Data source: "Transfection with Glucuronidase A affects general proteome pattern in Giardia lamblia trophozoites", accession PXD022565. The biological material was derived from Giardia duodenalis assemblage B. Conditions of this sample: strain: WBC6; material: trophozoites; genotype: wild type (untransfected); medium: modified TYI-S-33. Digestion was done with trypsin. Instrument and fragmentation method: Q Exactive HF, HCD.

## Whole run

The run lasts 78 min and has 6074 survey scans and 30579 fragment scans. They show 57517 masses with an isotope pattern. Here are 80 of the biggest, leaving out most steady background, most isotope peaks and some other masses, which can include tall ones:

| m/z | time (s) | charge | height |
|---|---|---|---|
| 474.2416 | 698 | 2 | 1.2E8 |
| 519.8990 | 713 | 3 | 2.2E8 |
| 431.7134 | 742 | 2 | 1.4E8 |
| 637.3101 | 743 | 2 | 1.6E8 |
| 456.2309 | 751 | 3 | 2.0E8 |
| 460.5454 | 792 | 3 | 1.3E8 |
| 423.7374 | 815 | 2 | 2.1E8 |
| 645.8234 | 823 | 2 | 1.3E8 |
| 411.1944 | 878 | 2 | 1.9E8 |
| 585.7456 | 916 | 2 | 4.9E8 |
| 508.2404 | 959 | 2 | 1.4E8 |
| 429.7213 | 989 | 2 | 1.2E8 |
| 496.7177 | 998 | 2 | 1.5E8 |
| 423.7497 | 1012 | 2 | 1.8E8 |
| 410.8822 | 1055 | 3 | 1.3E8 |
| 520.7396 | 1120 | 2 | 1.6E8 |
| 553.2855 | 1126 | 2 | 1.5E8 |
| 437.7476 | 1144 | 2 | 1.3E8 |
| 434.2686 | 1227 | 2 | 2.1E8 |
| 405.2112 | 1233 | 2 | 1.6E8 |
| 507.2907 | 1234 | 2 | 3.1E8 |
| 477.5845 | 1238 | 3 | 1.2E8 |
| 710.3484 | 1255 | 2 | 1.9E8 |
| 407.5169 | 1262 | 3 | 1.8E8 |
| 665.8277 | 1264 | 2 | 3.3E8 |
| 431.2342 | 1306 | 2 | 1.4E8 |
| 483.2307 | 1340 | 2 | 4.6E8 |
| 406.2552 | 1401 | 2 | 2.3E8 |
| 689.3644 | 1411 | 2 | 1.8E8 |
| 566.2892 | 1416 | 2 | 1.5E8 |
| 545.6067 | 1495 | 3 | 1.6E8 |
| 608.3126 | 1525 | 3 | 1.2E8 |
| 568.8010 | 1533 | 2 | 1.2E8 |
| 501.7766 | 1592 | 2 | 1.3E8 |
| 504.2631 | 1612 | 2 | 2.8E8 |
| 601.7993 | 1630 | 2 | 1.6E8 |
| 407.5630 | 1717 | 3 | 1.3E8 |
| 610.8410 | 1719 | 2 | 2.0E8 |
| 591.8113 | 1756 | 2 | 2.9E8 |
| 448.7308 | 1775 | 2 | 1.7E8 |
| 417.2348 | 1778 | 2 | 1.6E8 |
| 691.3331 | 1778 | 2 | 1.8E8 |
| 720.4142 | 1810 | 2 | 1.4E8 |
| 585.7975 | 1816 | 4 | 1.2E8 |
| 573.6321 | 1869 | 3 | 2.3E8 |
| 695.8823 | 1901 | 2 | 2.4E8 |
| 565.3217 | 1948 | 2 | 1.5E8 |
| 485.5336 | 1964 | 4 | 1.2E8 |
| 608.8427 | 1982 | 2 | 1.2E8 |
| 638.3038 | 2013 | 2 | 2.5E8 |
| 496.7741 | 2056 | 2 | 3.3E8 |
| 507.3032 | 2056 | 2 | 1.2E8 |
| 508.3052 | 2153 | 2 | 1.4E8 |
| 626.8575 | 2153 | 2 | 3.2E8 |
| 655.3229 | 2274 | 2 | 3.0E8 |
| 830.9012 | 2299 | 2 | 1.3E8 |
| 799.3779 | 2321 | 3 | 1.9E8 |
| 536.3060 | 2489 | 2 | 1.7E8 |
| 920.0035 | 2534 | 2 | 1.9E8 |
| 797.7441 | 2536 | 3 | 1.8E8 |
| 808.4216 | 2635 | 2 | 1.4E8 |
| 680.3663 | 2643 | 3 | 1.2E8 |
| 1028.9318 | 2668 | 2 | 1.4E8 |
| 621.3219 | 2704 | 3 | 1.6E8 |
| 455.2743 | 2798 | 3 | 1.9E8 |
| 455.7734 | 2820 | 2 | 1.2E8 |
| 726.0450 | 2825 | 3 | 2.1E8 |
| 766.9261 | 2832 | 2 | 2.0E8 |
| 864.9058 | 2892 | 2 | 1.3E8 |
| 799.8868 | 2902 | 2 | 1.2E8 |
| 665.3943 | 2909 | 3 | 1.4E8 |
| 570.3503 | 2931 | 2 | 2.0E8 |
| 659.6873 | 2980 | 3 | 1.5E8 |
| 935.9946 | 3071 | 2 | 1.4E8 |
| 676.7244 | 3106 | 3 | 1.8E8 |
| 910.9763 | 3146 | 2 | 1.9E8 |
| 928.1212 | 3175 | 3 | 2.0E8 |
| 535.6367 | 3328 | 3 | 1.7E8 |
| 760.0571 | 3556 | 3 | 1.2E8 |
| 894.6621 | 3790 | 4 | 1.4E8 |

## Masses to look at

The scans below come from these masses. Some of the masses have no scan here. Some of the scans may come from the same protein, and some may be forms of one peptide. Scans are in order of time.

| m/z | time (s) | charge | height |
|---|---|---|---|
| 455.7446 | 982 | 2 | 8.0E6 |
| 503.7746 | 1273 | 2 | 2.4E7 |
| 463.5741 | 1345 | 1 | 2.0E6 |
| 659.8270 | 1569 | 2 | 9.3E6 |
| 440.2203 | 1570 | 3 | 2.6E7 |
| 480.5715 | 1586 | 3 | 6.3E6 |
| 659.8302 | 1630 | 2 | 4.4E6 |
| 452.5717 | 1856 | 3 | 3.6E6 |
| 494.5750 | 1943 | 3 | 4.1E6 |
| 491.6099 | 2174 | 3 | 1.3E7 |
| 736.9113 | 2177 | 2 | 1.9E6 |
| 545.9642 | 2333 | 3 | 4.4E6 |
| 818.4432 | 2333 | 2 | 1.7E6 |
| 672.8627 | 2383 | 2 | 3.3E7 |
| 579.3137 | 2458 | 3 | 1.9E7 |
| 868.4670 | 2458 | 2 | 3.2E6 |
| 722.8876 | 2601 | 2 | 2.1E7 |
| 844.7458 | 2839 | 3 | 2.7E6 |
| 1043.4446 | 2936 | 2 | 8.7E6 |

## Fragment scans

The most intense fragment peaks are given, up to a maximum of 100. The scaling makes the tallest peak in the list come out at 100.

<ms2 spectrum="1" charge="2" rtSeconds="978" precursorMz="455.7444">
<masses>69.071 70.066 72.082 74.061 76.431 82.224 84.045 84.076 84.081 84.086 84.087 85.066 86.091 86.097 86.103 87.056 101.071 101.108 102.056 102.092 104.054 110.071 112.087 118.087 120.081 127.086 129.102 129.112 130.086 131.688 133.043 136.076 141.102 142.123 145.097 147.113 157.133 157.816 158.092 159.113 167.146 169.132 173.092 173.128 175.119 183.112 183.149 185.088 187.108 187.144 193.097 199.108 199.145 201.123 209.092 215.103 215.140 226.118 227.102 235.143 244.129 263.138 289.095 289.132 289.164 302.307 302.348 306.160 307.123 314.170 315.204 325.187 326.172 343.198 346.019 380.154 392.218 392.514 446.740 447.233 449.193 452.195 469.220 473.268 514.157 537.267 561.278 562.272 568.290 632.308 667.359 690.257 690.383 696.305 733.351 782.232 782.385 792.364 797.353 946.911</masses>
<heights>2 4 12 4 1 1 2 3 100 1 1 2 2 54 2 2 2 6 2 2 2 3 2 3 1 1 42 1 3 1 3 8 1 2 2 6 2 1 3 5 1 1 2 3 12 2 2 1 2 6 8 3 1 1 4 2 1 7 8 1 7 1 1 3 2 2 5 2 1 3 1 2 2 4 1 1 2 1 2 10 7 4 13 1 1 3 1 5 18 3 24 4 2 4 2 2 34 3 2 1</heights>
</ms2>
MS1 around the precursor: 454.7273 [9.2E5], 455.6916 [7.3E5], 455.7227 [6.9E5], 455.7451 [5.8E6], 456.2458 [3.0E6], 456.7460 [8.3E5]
Peaks accounted for: 175.12: y1 +R, 306.16: y2 +M, 469.22: y3 +Y, 568.29: y4 +V, 667.36: y5 +V, 782.39: y6 +D, 244.13: b2 +KD, 343.20: b3 +V, 158.09: y1-NH3, 289.13: y2-NH3, 452.20: y3-NH3, 226.12: b2-H2O, 227.10: b2-NH3, 325.19: b3-H2O, 326.17: b3-NH3, 101.11: a1, 315.20: a3, 446.74: p-H2O²⁺, 447.23: p-NH3²⁺, 314.17: int DVV, 72.08: imm V, 84.08: imm K-NH3, 104.05: imm M, 112.09: imm R-NH3, 129.11: imm R, 136.08: imm Y
Candidate sequences:
* KDVVYMR [99%]
Protein: Wos2/ putative p23-like domain protein (QR46_4209, A0A132NP66)

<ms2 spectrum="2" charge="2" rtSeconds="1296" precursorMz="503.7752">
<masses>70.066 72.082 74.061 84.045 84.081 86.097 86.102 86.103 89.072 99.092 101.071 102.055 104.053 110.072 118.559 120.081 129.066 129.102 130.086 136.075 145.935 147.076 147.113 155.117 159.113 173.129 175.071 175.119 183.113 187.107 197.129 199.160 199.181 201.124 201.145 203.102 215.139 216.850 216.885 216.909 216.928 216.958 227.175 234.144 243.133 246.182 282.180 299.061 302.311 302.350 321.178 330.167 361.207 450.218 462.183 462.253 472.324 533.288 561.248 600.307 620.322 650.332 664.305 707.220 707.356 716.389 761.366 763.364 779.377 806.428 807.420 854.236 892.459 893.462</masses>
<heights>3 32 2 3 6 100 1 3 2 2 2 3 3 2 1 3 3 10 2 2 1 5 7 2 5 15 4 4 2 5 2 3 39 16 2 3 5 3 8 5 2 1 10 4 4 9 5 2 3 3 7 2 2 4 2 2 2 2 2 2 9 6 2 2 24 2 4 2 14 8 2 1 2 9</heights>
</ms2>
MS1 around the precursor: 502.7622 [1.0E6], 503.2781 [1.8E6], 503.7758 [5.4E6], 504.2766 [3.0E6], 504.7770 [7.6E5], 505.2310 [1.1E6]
Peaks accounted for: 147.11: y1 +K, 246.18: y2 +V, 361.21: y3 +D, 462.25: y4 +T, 533.29: y5 +A, 620.32: y6 +S, 707.36: y7 +S, 806.43: y8 +V, 893.46: y9 +S, 201.12: b2 +LS, 761.37: b8, 129.10: y1-H2O, 130.09: y1-NH3, 183.11: b2-H2O, 282.18: b3-H2O, 173.13: a2, 147.08: int SS-CO, 159.11: int SV-CO, 175.07: int SS, 187.11: int SV, 72.08: imm V, 74.06: imm T, 84.08: imm K-NH3, 86.10: imm L/I
Candidate sequences:
* LSVSSATDVK [99%]
Protein: Wos2/ putative p23-like domain protein (QR46_4209, A0A132NP66)

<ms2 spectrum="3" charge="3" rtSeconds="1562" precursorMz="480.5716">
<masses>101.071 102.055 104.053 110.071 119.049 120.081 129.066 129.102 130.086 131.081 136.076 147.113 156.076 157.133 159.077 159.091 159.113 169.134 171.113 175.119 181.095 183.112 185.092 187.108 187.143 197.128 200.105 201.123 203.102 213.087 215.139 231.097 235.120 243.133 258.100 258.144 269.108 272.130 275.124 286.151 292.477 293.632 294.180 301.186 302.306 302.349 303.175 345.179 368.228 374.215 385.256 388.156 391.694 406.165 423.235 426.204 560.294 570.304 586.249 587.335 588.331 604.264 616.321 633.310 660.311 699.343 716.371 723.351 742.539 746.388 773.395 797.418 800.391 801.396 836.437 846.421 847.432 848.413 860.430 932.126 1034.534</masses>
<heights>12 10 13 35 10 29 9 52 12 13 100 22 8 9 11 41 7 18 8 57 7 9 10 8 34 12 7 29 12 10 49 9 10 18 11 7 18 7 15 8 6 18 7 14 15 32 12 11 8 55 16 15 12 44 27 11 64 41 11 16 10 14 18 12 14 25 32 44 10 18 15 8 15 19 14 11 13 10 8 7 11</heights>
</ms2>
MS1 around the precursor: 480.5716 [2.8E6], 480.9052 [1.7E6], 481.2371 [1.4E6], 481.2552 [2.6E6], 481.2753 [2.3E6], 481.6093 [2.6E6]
Peaks accounted for: 175.12: y1 +R, 303.18: y2 +Q, 374.22: y3 +A, 560.29: y4 +W, 723.35: y5 +Y, 836.44: y6 +I, 1034.53: y8 +PT, 269.11: b2 +MH, 406.17: b3 +H, 604.26: b5 +PT, 286.15: y2-NH3, 388.16: b3-H2O, 586.25: b5-H2O, 293.63: b5-H2O²⁺, 699.34: b6-H2O, 187.14: int TI-CO, 197.13: int TI-H2O, 200.11: int AQ, 215.14: int TI, 235.12: int HP, 275.12: int HH, 101.07: imm Q, 104.05: imm M, 110.07: imm H, 136.08: imm Y, 159.09: imm W
Candidate sequences:
* MHHPTIYWAQR [99%]
Protein: Wos2/ putative p23-like domain protein (QR46_4209, A0A132NP66)

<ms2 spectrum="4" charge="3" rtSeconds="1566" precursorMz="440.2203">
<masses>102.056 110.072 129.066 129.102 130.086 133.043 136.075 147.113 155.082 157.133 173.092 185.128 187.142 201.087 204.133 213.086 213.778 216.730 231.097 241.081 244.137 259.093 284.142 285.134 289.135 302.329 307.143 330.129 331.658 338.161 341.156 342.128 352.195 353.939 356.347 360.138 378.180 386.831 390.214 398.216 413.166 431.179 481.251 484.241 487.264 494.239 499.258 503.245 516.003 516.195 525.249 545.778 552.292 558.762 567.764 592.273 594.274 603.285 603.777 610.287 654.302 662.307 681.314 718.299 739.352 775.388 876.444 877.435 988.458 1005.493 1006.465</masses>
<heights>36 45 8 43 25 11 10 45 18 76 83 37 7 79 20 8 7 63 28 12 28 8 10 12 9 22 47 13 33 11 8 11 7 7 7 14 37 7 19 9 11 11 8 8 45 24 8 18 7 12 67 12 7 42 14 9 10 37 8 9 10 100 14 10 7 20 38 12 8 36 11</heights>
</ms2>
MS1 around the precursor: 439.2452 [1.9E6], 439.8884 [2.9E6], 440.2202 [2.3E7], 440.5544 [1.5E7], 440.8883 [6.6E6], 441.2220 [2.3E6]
Peaks accounted for: 147.11: y1 +K, 307.14: y2 +C[Carbamidomethyl], 378.18: y3 +A, 525.25: y4 +F, 662.31: y5 +H, 331.66: y5²⁺, 775.39: y6 +I, 876.44: y7 +T, 503.25: y8²⁺ +E, 567.76: y9²⁺ +E, 603.29: y10²⁺ +A, 185.13: b2 +IA, 129.10: y1-H2O, 130.09: y1-NH3, 289.14: y2-H2O, 988.46: y8-NH3, 494.24: y8-H2O²⁺, 558.76: y9-H2O²⁺, 594.27: y10-H2O²⁺, 157.13: a2, 173.09: int AE-CO, 201.09: int AE, 213.09: int ET-H2O, 231.10: int ET, 241.08: int EE-H2O, 259.09: int EE, 285.13: int HF, 330.13: int AEE, 342.13: int EET-H2O, 352.20: int TIH, 360.14: int EET, 398.22: int IHF, 431.18: int AEET, 102.06: imm E, 110.07: imm H, 133.04: imm C(cam)
Candidate sequences:
* IAEETIHFAC[Carbamidomethyl]K [99%]
Protein: Wos2/ putative p23-like domain protein (QR46_4209, A0A132NP66)

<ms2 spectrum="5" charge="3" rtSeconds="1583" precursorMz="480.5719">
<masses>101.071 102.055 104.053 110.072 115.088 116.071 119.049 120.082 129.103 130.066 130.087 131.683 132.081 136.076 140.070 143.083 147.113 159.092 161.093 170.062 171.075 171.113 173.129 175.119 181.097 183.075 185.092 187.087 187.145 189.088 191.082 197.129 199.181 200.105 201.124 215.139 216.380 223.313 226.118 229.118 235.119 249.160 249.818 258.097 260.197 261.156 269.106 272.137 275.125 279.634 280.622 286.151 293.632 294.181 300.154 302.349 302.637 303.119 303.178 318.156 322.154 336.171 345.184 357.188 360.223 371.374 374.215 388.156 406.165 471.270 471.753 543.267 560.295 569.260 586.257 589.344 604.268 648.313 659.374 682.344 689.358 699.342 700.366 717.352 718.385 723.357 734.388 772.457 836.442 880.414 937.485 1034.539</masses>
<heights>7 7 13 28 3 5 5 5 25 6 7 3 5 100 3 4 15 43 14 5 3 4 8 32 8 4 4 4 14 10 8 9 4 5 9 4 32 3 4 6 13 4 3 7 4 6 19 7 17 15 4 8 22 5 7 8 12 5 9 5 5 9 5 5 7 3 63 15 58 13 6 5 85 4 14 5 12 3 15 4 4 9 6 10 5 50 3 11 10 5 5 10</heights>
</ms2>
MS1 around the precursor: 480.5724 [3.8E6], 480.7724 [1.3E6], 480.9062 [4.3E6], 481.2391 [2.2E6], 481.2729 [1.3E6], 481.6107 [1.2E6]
The same precursor as scan 3 and at about the same time. Shared peaks include scan 3's b5, y1, y2, y3, y4, y5, y6 and y8.
Peaks accounted for: 175.12: y1 +R, 303.18: y2 +Q, 374.22: y3 +A, 560.30: y4 +W, 723.36: y5 +Y, 836.44: y6 +I, 937.49: y7 +T, 1034.54: y8 +P, 269.11: b2 +MH, 406.17: b3 +H, 604.27: b5 +PT, 302.64: b5²⁺, 717.35: b6 +I, 880.41: b7 +Y, 286.15: y2-NH3, 357.19: y3-NH3, 543.27: y4-NH3, 272.14: y4-NH3²⁺, 388.16: b3-H2O, 586.26: b5-H2O, 293.63: b5-H2O²⁺, 699.34: b6-H2O, 689.36: a6, 187.15: int TI-CO, 197.13: int TI-H2O, 215.14: int TI, 235.12: int HP, 275.13: int HH, 101.07: imm Q, 104.05: imm M, 110.07: imm H, 136.08: imm Y, 159.09: imm W
Candidate sequences:
* MHHPTIYWAQR [99%]
Protein: Wos2/ putative p23-like domain protein (QR46_4209, A0A132NP66)

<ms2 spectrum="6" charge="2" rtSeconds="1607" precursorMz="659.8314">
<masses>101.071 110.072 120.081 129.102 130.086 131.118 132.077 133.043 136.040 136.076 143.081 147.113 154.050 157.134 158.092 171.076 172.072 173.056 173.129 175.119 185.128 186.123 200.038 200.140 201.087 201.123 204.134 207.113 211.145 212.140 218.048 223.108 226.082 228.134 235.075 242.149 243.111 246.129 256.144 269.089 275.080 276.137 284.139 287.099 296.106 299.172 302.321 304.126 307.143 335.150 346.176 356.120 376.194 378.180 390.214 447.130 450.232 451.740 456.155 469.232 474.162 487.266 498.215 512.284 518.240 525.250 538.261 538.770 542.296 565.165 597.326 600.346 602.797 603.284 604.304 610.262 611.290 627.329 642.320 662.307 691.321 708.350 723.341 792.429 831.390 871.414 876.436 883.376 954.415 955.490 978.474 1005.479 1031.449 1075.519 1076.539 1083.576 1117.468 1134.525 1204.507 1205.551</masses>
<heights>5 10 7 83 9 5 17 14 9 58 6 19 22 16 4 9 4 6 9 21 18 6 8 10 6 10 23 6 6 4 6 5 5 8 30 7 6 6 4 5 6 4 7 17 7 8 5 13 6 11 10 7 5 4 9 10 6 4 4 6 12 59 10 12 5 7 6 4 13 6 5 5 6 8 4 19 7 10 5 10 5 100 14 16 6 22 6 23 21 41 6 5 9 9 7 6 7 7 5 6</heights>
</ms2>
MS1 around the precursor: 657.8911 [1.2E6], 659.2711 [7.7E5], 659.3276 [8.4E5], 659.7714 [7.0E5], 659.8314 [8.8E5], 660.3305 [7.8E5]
Same neutral mass as scan 4, in a different charge state. Shared peaks include scan 4's b2, y1, y2, y3, y4, y5, y7 and y10²⁺.
Peaks accounted for: 147.11: y1 +K, 307.14: y2 +C[Carbamidomethyl], 378.18: y3 +A, 525.25: y4 +F, 662.31: y5 +H, 876.44: y7 +TI, 1005.48: y8 +E, 1134.53: y9 +E, 1205.55: y10 +A, 603.28: y10²⁺, 185.13: b2 +IA, 129.10: y1-H2O, 130.09: y1-NH3, 157.13: a2, 110.07: imm H, 120.08: imm F, 133.04: imm C(cam)
Candidate sequences:
* IAEETIHFAC[Carbamidomethyl]K [90%]
* SM[Oxidation]KPEEIPWGK picked at isotope +1 [5%]
Protein: Wos2/ putative p23-like domain protein (QR46_4209, A0A132NP66)
Likely interfering peptide: DGNC[Carbamidomethyl]YPLYC[Carbamidomethyl]R [z=2] - 173.06: b2, 175.12: y1, 287.10: b3, 335.15: y2, 447.13: b4, 498.22: y3, 708.35: y5, 871.41: y6, 1031.45: y7

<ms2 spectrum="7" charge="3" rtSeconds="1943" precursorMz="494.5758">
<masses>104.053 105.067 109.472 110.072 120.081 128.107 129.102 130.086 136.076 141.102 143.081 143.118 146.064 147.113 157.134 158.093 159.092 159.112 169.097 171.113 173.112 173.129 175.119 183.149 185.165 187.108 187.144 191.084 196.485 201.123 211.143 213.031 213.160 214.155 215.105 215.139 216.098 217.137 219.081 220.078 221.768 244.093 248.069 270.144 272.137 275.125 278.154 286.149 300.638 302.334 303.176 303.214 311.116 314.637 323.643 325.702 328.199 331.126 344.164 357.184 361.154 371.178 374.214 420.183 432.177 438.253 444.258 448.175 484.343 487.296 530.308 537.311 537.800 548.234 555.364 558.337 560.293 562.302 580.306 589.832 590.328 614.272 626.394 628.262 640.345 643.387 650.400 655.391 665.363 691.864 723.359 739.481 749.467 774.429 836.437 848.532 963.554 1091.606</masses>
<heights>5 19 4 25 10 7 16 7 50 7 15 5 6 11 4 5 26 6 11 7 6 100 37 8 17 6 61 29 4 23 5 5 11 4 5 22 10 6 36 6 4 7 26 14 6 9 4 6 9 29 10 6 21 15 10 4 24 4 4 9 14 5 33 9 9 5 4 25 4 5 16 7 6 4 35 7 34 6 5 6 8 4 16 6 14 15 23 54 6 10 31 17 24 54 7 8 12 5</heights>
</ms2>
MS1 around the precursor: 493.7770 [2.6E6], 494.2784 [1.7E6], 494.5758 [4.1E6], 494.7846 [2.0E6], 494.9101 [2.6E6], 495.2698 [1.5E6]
Compared with scan 5, this peptide measures about 42.01 Da heavier. The peaks in common include scan 5's y1, y2, y3, y4, y5 and y6. Shifted by that mass, divided by the ion's charge: scan 5's b2 to 311.12, b3 to 448.18, b5²⁺ to 323.64.
Peaks accounted for: 175.12: y1 +R, 303.18: y2 +Q, 374.21: y3 +A, 560.29: y4 +W, 723.36: y5 +Y, 836.44: y6 +I, 311.12: b2 +[Acetyl]-MH, 448.18: b3 +H, 323.64: b5²⁺ +PT, 158.09: y1-NH3, 286.15: y2-NH3, 357.18: y3-NH3, 272.14: y4-NH3²⁺, 628.26: b5-H2O, 314.64: b5-H2O²⁺, 371.18: b6-H2O²⁺, 146.06: a1, 420.18: a3, 104.05: imm M, 110.07: imm H, 136.08: imm Y, 159.09: imm W
Candidate sequences:
* [Acetyl]-MHHPTIYWAQR [99%]
Protein: Wos2/ putative p23-like domain protein (QR46_4209, A0A132NP66)

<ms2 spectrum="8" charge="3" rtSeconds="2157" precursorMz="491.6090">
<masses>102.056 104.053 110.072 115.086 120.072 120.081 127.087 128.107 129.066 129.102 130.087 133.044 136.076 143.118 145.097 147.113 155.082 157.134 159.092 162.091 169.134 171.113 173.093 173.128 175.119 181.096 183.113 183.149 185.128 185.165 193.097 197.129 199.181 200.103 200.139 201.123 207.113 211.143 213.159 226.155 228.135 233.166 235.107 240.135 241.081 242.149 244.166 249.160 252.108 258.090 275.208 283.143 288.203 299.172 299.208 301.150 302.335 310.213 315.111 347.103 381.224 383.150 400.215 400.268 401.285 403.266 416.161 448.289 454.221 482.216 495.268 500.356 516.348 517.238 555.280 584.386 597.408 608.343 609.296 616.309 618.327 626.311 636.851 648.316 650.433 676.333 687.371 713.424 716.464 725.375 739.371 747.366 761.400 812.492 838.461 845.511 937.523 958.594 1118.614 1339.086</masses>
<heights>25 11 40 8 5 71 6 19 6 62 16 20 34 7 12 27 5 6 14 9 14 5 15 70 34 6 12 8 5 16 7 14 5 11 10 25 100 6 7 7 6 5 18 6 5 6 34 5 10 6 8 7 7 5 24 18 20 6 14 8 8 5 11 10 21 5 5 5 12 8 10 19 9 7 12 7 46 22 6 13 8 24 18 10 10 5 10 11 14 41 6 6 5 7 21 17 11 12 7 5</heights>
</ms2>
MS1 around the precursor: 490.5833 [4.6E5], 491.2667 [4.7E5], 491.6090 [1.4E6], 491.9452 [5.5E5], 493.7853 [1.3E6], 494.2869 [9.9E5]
Peaks accounted for: 147.11: y1 +K, 275.21: y2 +K, 403.27: y3 +Q, 516.35: y4 +L, 716.46: y6 +SI, 845.51: y7 +E, 958.59: y8 +I, 1118.61: y9 +C[Carbamidomethyl], 608.34: y10²⁺ +P, 636.85: y11²⁺ +G, 687.37: y12²⁺ +T, 201.12: b2 +VT, 129.10: y1-H2O, 130.09: y1-NH3, 183.11: b2-H2O, 240.14: b3-H2O, 173.13: a2, 102.06: imm E, 133.04: imm C(cam)
Candidate sequences:
* VTGPC[Carbamidomethyl]IESILQKK [99%]
Protein: Wos2/ putative p23-like domain protein (QR46_4209, A0A132NP66)
Likely interfering peptide: SFTAQVIVMNHPK [z=3] - 235.11: b2, 244.17: y2, 381.22: y3, 495.27: y4, 626.31: y5, 725.38: y6, 838.46: y7, 937.52: y8

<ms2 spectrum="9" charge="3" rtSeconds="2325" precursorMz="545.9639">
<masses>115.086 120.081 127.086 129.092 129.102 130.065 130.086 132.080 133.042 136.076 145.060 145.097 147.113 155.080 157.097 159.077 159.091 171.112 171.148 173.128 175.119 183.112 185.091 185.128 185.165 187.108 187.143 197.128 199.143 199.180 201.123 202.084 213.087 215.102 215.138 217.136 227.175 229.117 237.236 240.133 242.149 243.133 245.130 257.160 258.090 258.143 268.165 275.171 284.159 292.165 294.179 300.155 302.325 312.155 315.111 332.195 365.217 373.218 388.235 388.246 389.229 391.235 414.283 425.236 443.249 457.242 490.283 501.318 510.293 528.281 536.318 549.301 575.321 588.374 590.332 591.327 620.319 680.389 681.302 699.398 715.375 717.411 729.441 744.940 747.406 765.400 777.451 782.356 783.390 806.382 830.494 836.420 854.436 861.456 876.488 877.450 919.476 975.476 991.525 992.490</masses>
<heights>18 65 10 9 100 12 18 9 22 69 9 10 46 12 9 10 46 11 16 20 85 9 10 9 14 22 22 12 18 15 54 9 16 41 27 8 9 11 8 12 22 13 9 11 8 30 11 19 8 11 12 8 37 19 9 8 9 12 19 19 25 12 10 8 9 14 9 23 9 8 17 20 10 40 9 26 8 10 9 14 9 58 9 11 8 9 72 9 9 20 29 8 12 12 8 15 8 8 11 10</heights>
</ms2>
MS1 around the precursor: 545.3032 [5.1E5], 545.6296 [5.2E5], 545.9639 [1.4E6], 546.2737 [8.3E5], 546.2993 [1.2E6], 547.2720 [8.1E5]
Peaks accounted for: 147.11: y1 +K, 275.17: y2 +Q, 588.37: y5 +SIL, 717.41: y6 +E, 830.49: y7 +I, 292.17: b2 +YK, 391.24: b3 +V, 549.30: b5 +TG, 806.38: b7 +PC[Carbamidomethyl], 919.48: b8 +I, 129.10: y1-H2O, 130.09: y1-NH3, 257.16: y2-H2O, 258.14: y2-NH3, 699.40: y6-H2O, 373.22: b3-H2O, 315.11: int GPC[Carbamidomethyl], 443.25: int IESI, 133.04: imm C(cam), 136.08: imm Y
Candidate sequences:
* YKVTGPC[Carbamidomethyl]IESILQK [99%]
Protein: Wos2/ putative p23-like domain protein (QR46_4209, A0A132NP66)

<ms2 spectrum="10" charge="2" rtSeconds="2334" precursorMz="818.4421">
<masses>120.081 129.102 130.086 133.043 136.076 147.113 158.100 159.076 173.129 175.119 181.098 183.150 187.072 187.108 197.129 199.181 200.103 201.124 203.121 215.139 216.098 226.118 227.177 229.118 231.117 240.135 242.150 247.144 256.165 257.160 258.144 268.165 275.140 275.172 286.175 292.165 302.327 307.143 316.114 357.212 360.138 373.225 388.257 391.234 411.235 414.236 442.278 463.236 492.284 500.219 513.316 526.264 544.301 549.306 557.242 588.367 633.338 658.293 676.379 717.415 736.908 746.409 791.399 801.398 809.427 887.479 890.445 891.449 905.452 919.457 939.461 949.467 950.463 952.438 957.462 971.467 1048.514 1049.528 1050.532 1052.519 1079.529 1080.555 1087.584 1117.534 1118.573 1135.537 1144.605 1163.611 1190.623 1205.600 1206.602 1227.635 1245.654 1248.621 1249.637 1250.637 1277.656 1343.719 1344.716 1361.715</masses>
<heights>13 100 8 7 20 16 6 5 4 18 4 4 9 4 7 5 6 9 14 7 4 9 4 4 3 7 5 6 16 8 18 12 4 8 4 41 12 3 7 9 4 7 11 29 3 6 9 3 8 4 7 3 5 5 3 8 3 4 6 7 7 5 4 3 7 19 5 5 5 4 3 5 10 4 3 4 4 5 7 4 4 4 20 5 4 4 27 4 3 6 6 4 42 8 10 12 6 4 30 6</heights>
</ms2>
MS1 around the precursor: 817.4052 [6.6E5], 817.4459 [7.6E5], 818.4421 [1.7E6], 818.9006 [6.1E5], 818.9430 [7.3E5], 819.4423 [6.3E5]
Same neutral mass as scan 9, in a different charge state and at about the same time. Recurring here: scan 9's b2, b3, b5, b8, y1, y2, y5 and y6.
Peaks accounted for: 147.11: y1 +K, 275.17: y2 +Q, 388.26: y3 +L, 588.37: y5 +SI, 717.42: y6 +E, 1087.58: y9 +PC[Carbamidomethyl]I, 544.30: y9²⁺, 1144.61: y10 +G, 1245.65: y11 +T, 1344.72: y12 +V, 736.91: y13²⁺ +K, 292.17: b2 +YK, 391.23: b3 +V, 492.28: b4 +T, 549.31: b5 +G, 919.46: b8 +PC[Carbamidomethyl]I, 1048.51: b9 +E, 1135.54: b10 +S, 1248.62: b11 +I, 1361.72: b12 +L, 129.10: y1-H2O, 130.09: y1-NH3, 257.16: y2-H2O, 258.14: y2-NH3, 1227.64: y11-H2O, 275.14: b2-NH3, 373.23: b3-H2O, 1117.53: b10-H2O, 1343.72: b12-H2O, 809.43: p-H2O²⁺, 159.08: int TG, 173.13: int VT-CO, 199.18: int IL-CO, 201.12: int VT, 227.18: int IL, 242.15: int LQ, 500.22: int PC[Carbamidomethyl]IE, 133.04: imm C(cam), 136.08: imm Y
Candidate sequences:
* YKVTGPC[Carbamidomethyl]IESILQK [99%]
Protein: Wos2/ putative p23-like domain protein (QR46_4209, A0A132NP66)

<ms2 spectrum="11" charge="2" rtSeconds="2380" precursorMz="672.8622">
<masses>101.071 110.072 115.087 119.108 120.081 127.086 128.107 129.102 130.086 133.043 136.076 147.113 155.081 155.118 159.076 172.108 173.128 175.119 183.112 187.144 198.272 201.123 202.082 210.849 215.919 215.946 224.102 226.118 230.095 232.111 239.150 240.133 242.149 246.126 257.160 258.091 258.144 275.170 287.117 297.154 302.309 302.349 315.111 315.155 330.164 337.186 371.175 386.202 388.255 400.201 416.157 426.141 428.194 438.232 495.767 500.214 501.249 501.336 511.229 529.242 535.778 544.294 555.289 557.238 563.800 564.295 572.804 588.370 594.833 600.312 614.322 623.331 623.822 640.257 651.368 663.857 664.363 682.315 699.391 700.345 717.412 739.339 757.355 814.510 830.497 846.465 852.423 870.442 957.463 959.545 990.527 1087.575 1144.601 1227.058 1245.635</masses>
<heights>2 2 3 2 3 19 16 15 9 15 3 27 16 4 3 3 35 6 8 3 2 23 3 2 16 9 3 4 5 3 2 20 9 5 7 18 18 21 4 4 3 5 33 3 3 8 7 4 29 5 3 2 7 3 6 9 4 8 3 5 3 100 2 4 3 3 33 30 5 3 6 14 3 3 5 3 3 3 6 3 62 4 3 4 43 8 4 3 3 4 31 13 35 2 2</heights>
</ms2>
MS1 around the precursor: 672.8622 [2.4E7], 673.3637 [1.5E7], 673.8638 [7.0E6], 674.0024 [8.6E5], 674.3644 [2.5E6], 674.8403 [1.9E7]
Compared with scan 8, the neutral mass is about 128.10 Da lighter. Shared peaks include scan 8's b2 and y1. Moved by the same mass: that scan's y3 to 275.17 (y2 here), y4 to 388.26 (y3 here), y6 to 588.37 (y5 here), y7 to 717.41 (y6 here), y8 to 830.50 (y7 here).
Peaks accounted for: 147.11: y1 +K, 275.17: y2 +Q, 388.26: y3 +L, 501.34: y4 +I, 588.37: y5 +S, 717.41: y6 +E, 830.50: y7 +I, 990.53: y8 +C[Carbamidomethyl], 495.77: y8²⁺, 1087.58: y9 +P, 544.29: y9²⁺, 1144.60: y10 +G, 572.80: y10²⁺, 1245.64: y11 +T, 623.33: y11²⁺, 201.12: b2 +VT, 258.14: b3 +G, 757.36: b7, 957.46: b9 +SI, 129.10: y1-H2O, 130.09: y1-NH3, 257.16: y2-H2O, 535.78: y9-NH3²⁺, 563.80: y10-H2O²⁺, 564.30: y10-NH3²⁺, 614.32: y11-H2O²⁺, 183.11: b2-H2O, 240.13: b3-H2O, 337.19: b4-H2O, 739.34: b7-H2O, 173.13: a2, 663.86: p-H2O²⁺, 127.09: int GP-CO, 155.08: int GP, 159.08: int TG, 230.10: int PC[Carbamidomethyl]-CO, 242.15: int LQ, 258.09: int PC[Carbamidomethyl], 315.11: int GPC[Carbamidomethyl], 330.16: int IES, 371.18: int PC[Carbamidomethyl]I, 416.16: int TGPC[Carbamidomethyl], 428.19: int GPC[Carbamidomethyl]I, 500.21: int PC[Carbamidomethyl]IE, 101.07: imm Q, 133.04: imm C(cam), 664.36: p-H2O²⁺ iso1
Candidate sequences:
* VTGPC[Carbamidomethyl]IESILQK [99%]
Protein: Wos2/ putative p23-like domain protein (QR46_4209, A0A132NP66)

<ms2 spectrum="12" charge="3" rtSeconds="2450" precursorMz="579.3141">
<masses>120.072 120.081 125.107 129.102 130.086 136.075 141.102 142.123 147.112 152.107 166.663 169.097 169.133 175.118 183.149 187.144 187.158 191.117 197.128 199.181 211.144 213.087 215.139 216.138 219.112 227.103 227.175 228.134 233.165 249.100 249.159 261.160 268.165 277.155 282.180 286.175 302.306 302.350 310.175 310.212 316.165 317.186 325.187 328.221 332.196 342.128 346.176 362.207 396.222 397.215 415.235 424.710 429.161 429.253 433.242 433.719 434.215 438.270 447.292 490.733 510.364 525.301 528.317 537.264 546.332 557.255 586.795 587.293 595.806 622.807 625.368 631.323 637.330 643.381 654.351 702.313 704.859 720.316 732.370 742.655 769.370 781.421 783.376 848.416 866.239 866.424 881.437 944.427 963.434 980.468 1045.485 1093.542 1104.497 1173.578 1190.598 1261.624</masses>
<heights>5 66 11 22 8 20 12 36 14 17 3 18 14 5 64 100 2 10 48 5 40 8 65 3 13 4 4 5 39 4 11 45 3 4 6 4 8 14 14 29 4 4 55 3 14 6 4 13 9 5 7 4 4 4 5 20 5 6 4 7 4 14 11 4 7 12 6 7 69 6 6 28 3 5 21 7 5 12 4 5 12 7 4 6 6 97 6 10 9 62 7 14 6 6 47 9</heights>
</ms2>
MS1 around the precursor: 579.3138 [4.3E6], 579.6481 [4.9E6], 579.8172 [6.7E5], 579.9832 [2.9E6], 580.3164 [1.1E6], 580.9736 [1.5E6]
Peaks accounted for: 147.11: y1 +K, 310.18: y2 +Y, 438.27: y3 +K, 525.30: y4 +S, 654.35: y5 +E, 769.37: y6 +D, 866.42: y7 +P, 433.72: y7²⁺, 980.47: y8 +N, 490.73: y8²⁺, 1093.54: y9 +I, 1190.60: y10 +P, 595.81: y10²⁺, 1261.62: y11 +A, 631.32: y11²⁺, 704.86: y12²⁺ +F, 215.14: b2 +LT, 328.22: b3 +L, 546.33: b5 +FA, 643.38: b6 +P, 129.10: y1-H2O, 130.09: y1-NH3, 848.42: y7-H2O, 424.71: y7-H2O²⁺, 963.43: y8-NH3, 1173.58: y10-NH3, 586.80: y10-H2O²⁺, 587.29: y10-NH3²⁺, 622.81: y11-NH3²⁺, 197.13: b2-H2O, 310.21: b3-H2O, 528.32: b5-H2O, 625.37: b6-H2O, 187.14: a2, 141.10: int AP-CO, 169.10: int AP, 183.15: int PI-CO, 191.12: int FA-CO, 211.14: int PI, 213.09: int PD, 219.11: int FA, 228.13: int IN, 233.17: int LF-CO, 261.16: int LF, 282.18: int API, 316.17: int FAP, 325.19: int PIN, 332.20: int LFA, 342.13: int PDE, 362.21: int TLF, 396.22: int APIN, 429.16: int PDES, 433.24: int TLFA, 537.26: int PINPD, 557.26: int PDESK, 720.32: int PDESKY, 120.08: imm F, 136.08: imm Y
Candidate sequences:
* LTLFAPINPDESKYK [99%]
Protein: Wos2/ putative p23-like domain protein (QR46_4209, A0A132NP66)

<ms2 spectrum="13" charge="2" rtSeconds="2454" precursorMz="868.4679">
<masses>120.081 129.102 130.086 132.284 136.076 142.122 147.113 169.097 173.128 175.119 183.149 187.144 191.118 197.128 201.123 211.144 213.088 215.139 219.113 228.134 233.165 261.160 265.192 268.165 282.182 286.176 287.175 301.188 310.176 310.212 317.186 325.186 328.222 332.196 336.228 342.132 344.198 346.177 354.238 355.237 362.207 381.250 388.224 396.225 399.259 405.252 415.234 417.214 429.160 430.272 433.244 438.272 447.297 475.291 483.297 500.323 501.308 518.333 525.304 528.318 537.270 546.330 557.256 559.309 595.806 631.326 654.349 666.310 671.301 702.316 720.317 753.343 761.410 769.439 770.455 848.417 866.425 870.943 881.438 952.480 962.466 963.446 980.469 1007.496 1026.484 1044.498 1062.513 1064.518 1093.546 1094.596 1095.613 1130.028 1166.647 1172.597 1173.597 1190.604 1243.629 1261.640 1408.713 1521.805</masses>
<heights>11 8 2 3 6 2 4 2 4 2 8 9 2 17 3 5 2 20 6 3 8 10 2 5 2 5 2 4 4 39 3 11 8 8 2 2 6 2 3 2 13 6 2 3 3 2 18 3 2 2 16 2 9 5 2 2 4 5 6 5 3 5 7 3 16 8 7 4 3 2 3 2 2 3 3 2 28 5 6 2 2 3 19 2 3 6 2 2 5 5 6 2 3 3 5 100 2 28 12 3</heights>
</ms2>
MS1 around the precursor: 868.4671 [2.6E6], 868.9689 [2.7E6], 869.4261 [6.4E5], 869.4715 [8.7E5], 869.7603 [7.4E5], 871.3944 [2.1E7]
The same neutral mass as scan 12, at another charge and at about the same time. The peaks in common include scan 12's y5, y7, y8, y9, y10, y10²⁺, y11 and y11²⁺.
Peaks accounted for: 147.11: y1 +K, 310.18: y2 +Y, 438.27: y3 +K, 525.30: y4 +S, 654.35: y5 +E, 866.43: y7 +PD, 980.47: y8 +N, 1093.55: y9 +I, 1190.60: y10 +P, 595.81: y10²⁺, 1261.64: y11 +A, 631.33: y11²⁺, 1408.71: y12 +F, 1521.81: y13 +L, 761.41: y13²⁺, 215.14: b2 +LT, 328.22: b3 +L, 475.29: b4 +F, 546.33: b5 +A, 129.10: y1-H2O, 130.09: y1-NH3, 848.42: y7-H2O, 962.47: y8-H2O, 963.45: y8-NH3, 1172.60: y10-H2O, 1243.63: y11-H2O, 197.13: b2-H2O, 310.21: b3-H2O, 528.32: b5-H2O, 187.14: a2, 447.30: a4, 518.33: a5, 169.10: int AP, 183.15: int PI-CO, 191.12: int FA-CO, 211.14: int PI, 213.09: int PD, 219.11: int FA, 228.13: int IN, 233.17: int LF-CO, 261.16: int LF, 282.18: int API, 325.19: int PIN, 332.20: int LFA, 342.13: int PDE, 344.20: int TLF-H2O, 362.21: int TLF, 396.23: int APIN, 429.16: int PDES, 433.24: int TLFA, 537.27: int PINPD, 557.26: int PDESK, 666.31: int PINPDE, 720.32: int PDESKY, 120.08: imm F, 136.08: imm Y, 1173.60: y10-H2O iso1
Candidate sequences:
* LTLFAPINPDESKYK [99%]
Protein: Wos2/ putative p23-like domain protein (QR46_4209, A0A132NP66)

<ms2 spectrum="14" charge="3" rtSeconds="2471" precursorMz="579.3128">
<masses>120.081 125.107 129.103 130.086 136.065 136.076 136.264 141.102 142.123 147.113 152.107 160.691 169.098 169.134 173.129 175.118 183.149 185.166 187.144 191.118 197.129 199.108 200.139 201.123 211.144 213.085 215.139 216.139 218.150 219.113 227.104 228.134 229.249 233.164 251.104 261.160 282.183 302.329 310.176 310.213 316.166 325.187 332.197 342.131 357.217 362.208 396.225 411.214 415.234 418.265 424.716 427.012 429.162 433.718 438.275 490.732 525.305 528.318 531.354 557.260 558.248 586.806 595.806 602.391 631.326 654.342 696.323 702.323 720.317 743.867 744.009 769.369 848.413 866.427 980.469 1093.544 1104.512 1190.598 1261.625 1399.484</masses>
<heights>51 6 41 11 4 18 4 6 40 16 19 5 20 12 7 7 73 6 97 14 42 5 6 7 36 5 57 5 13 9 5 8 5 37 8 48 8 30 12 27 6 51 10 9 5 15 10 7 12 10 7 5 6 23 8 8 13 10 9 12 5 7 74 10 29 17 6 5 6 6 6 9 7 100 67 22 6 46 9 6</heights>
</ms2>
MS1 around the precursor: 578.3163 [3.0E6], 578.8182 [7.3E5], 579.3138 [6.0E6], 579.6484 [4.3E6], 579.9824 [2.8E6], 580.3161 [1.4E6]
Same precursor as scan 12 and at about the same time. The peaks in common include scan 12's y7²⁺, y8, y8²⁺, y9, y10, y10²⁺, y11 and y11²⁺.
Peaks accounted for: 147.11: y1 +K, 310.18: y2 +Y, 438.28: y3 +K, 525.31: y4 +S, 654.34: y5 +E, 769.37: y6 +D, 866.43: y7 +P, 433.72: y7²⁺, 980.47: y8 +N, 490.73: y8²⁺, 1093.54: y9 +I, 1190.60: y10 +P, 595.81: y10²⁺, 1261.63: y11 +A, 631.33: y11²⁺, 215.14: b2 +LT, 129.10: y1-H2O, 130.09: y1-NH3, 848.41: y7-H2O, 424.72: y7-H2O²⁺, 586.81: y10-H2O²⁺, 197.13: b2-H2O, 310.21: b3-H2O, 528.32: b5-H2O, 187.14: a2, 141.10: int AP-CO, 169.10: int AP, 183.15: int PI-CO, 191.12: int FA-CO, 200.14: int IN-CO, 211.14: int PI, 213.09: int PD, 219.11: int FA, 228.13: int IN, 233.16: int LF-CO, 261.16: int LF, 282.18: int API, 316.17: int FAP, 325.19: int PIN, 332.20: int LFA, 342.13: int PDE, 362.21: int TLF, 396.23: int APIN, 429.16: int PDES, 557.26: int PDESK, 720.32: int PDESKY, 120.08: imm F, 136.08: imm Y
Candidate sequences:
* LTLFAPINPDESKYK [99%]
Protein: Wos2/ putative p23-like domain protein (QR46_4209, A0A132NP66)

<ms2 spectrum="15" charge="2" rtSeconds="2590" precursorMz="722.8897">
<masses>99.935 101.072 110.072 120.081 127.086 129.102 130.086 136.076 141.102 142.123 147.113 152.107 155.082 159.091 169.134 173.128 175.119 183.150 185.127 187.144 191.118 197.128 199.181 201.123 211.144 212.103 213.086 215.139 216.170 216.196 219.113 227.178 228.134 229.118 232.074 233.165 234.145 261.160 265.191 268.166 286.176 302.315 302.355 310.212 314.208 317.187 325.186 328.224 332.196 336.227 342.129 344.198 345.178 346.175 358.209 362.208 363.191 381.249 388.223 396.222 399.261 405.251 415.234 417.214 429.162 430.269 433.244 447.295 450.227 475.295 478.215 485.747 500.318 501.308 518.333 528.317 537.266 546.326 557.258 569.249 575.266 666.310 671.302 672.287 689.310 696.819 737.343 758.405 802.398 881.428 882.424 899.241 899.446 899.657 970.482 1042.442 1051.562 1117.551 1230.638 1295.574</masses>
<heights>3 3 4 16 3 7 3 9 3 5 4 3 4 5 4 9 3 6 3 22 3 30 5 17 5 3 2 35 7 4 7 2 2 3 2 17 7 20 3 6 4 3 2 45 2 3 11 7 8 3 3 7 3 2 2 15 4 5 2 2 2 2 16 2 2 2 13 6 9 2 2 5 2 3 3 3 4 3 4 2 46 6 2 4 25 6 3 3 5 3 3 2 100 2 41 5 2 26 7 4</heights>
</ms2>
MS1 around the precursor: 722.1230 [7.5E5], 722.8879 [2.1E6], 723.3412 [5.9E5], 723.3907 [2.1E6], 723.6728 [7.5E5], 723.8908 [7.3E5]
Against scan 14, the neutral mass is about 291.15 Da lighter. The peaks in common include that scan's b2 and y1. Shifted by that mass: scan 14's y5 to 363.19 (y3 here), y6 to 478.22 (y4 here), y7 to 575.27 (y5 here), y8 to 689.31 (y6 here), y9 to 802.40 (y7 here).
Peaks accounted for: 147.11: y1 +K, 234.15: y2 +S, 363.19: y3 +E, 478.22: y4 +D, 575.27: y5 +P, 689.31: y6 +N, 802.40: y7 +I, 899.45: y8 +P, 450.23: y8²⁺, 970.48: y9 +A, 485.75: y9²⁺, 1117.55: y10 +F, 1230.64: y11 +L, 215.14: b2 +LT, 328.22: b3 +L, 475.30: b4 +F, 546.33: b5 +A, 129.10: y1-H2O, 130.09: y1-NH3, 345.18: y3-H2O, 557.26: y5-H2O, 671.30: y6-H2O, 672.29: y6-NH3, 881.43: y8-H2O, 882.42: y8-NH3, 197.13: b2-H2O, 310.21: b3-H2O, 528.32: b5-H2O, 187.14: a2, 447.30: a4, 518.33: a5, 183.15: int PI-CO, 191.12: int FA-CO, 211.14: int PI, 212.10: int NP, 213.09: int PD, 219.11: int FA, 228.13: int IN, 233.17: int LF-CO, 261.16: int LF, 325.19: int PIN, 332.20: int LFA, 342.13: int PDE, 344.20: int TLF-H2O, 362.21: int TLF, 396.22: int APIN, 429.16: int PDES, 433.24: int TLFA, 537.27: int PINPD, 666.31: int PINPDE, 120.08: imm F
Candidate sequences:
* LTLFAPINPDESK [99%]
Protein: Wos2/ putative p23-like domain protein (QR46_4209, A0A132NP66)

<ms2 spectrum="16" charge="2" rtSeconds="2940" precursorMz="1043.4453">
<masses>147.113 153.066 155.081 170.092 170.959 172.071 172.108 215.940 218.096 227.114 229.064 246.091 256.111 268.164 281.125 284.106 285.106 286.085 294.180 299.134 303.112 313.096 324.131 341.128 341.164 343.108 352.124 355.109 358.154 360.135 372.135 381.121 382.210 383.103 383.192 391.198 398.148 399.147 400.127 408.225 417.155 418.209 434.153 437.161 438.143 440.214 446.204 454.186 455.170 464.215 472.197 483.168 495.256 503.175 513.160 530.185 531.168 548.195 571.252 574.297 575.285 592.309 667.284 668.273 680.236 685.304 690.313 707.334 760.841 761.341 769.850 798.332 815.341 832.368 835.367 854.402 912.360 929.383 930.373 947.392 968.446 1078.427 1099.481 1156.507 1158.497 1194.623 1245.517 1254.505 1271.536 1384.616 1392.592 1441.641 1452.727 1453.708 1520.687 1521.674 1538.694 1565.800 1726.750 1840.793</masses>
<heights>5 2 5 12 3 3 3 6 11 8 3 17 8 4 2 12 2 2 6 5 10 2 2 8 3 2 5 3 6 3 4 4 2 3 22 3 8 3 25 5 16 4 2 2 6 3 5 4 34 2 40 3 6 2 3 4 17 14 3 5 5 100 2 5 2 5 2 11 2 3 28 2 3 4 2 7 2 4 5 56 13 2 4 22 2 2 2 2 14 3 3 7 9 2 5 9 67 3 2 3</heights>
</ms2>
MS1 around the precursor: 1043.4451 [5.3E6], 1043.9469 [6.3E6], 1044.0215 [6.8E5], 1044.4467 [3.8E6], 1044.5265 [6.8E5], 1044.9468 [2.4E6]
Peaks accounted for: 147.11: y1 +K, 294.18: y2 +F, 408.23: y3 +N, 495.26: y4 +S, 592.31: y5 +P, 707.33: y6 +D, 854.40: y7 +F, 968.45: y8 +N, 1099.48: y9 +M, 1156.51: y10 +G, 1271.54: y11 +D, 1384.62: y12 +L, 1441.64: y13 +G, 1538.69: y14 +P, 769.85: y14²⁺, 835.37: y15²⁺ +M, 1726.75: y16 +G, 1840.79: y18 +GG, 246.09: b2 +NM, 303.11: b3 +G, 360.14: b4 +G, 417.16: b5 +G, 548.20: b6 +M, 930.37: b10, 391.20: y3-NH3, 574.30: y5-H2O, 575.29: y5-NH3, 690.31: y6-NH3, 1254.51: y11-NH3, 1520.69: y14-H2O, 1521.67: y14-NH3, 760.84: y14-H2O²⁺, 761.34: y14-NH3²⁺, 229.06: b2-NH3, 286.09: b3-NH3, 343.11: b4-NH3, 399.15: b5-H2O, 400.13: b5-NH3, 530.19: b6-H2O, 531.17: b6-NH3, 798.33: b9-NH3, 912.36: b10-H2O, 218.10: a2, 155.08: int PG, 172.07: int GGG, 268.16: int PGL, 281.13: int PSN-H2O, 299.13: int PSN, 383.19: int PGLD, 440.21: int PGLDG, 446.20: int PSNF, 571.25: int PGLDGM
Candidate sequences:
* NMGGGMPGLDGMNFDPSNFK [99%]
Protein: Wos2/ putative p23-like domain protein (QR46_4209, A0A132NP66)

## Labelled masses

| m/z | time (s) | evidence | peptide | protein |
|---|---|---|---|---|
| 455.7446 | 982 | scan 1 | KDVVYMR | Wos2/ putative p23-like domain protein (A0A132NP66) |
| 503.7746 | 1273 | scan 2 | LSVSSATDVK | Wos2/ putative p23-like domain protein (A0A132NP66) |
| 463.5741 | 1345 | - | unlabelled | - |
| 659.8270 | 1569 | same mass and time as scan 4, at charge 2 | IAEETIHFAC[Carbamidomethyl]K | Wos2/ putative p23-like domain protein (A0A132NP66) |
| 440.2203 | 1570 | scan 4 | IAEETIHFAC[Carbamidomethyl]K | Wos2/ putative p23-like domain protein (A0A132NP66) |
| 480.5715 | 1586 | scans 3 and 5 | MHHPTIYWAQR | Wos2/ putative p23-like domain protein (A0A132NP66) |
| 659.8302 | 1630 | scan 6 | IAEETIHFAC[Carbamidomethyl]K | Wos2/ putative p23-like domain protein (A0A132NP66) |
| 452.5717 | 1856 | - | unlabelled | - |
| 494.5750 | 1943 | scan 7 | [Acetyl]-MHHPTIYWAQR | Wos2/ putative p23-like domain protein (A0A132NP66) |
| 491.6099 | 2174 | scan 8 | VTGPC[Carbamidomethyl]IESILQKK | Wos2/ putative p23-like domain protein (A0A132NP66) |
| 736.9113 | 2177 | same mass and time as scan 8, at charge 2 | VTGPC[Carbamidomethyl]IESILQKK | Wos2/ putative p23-like domain protein (A0A132NP66) |
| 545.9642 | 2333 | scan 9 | YKVTGPC[Carbamidomethyl]IESILQK | Wos2/ putative p23-like domain protein (A0A132NP66) |
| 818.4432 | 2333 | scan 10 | YKVTGPC[Carbamidomethyl]IESILQK | Wos2/ putative p23-like domain protein (A0A132NP66) |
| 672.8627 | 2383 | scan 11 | VTGPC[Carbamidomethyl]IESILQK | Wos2/ putative p23-like domain protein (A0A132NP66) |
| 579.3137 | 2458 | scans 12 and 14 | LTLFAPINPDESKYK | Wos2/ putative p23-like domain protein (A0A132NP66) |
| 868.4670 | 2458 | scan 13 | LTLFAPINPDESKYK | Wos2/ putative p23-like domain protein (A0A132NP66) |
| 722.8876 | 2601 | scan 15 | LTLFAPINPDESK | Wos2/ putative p23-like domain protein (A0A132NP66) |
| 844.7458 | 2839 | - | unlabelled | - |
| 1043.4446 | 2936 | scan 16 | NMGGGMPGLDGMNFDPSNFK | Wos2/ putative p23-like domain protein (A0A132NP66) |

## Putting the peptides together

- Scans 1, 2, 3, 4, 5, 6, 7, 8, 9, 10, 11, 12, 13, 14, 15 and 16: 10 peptides of Wos2/ putative p23-like domain protein (QR46_4209, A0A132NP66). These scans cover residues 18-45, 48-58, 68-95 and 147-166 of its 202 residues.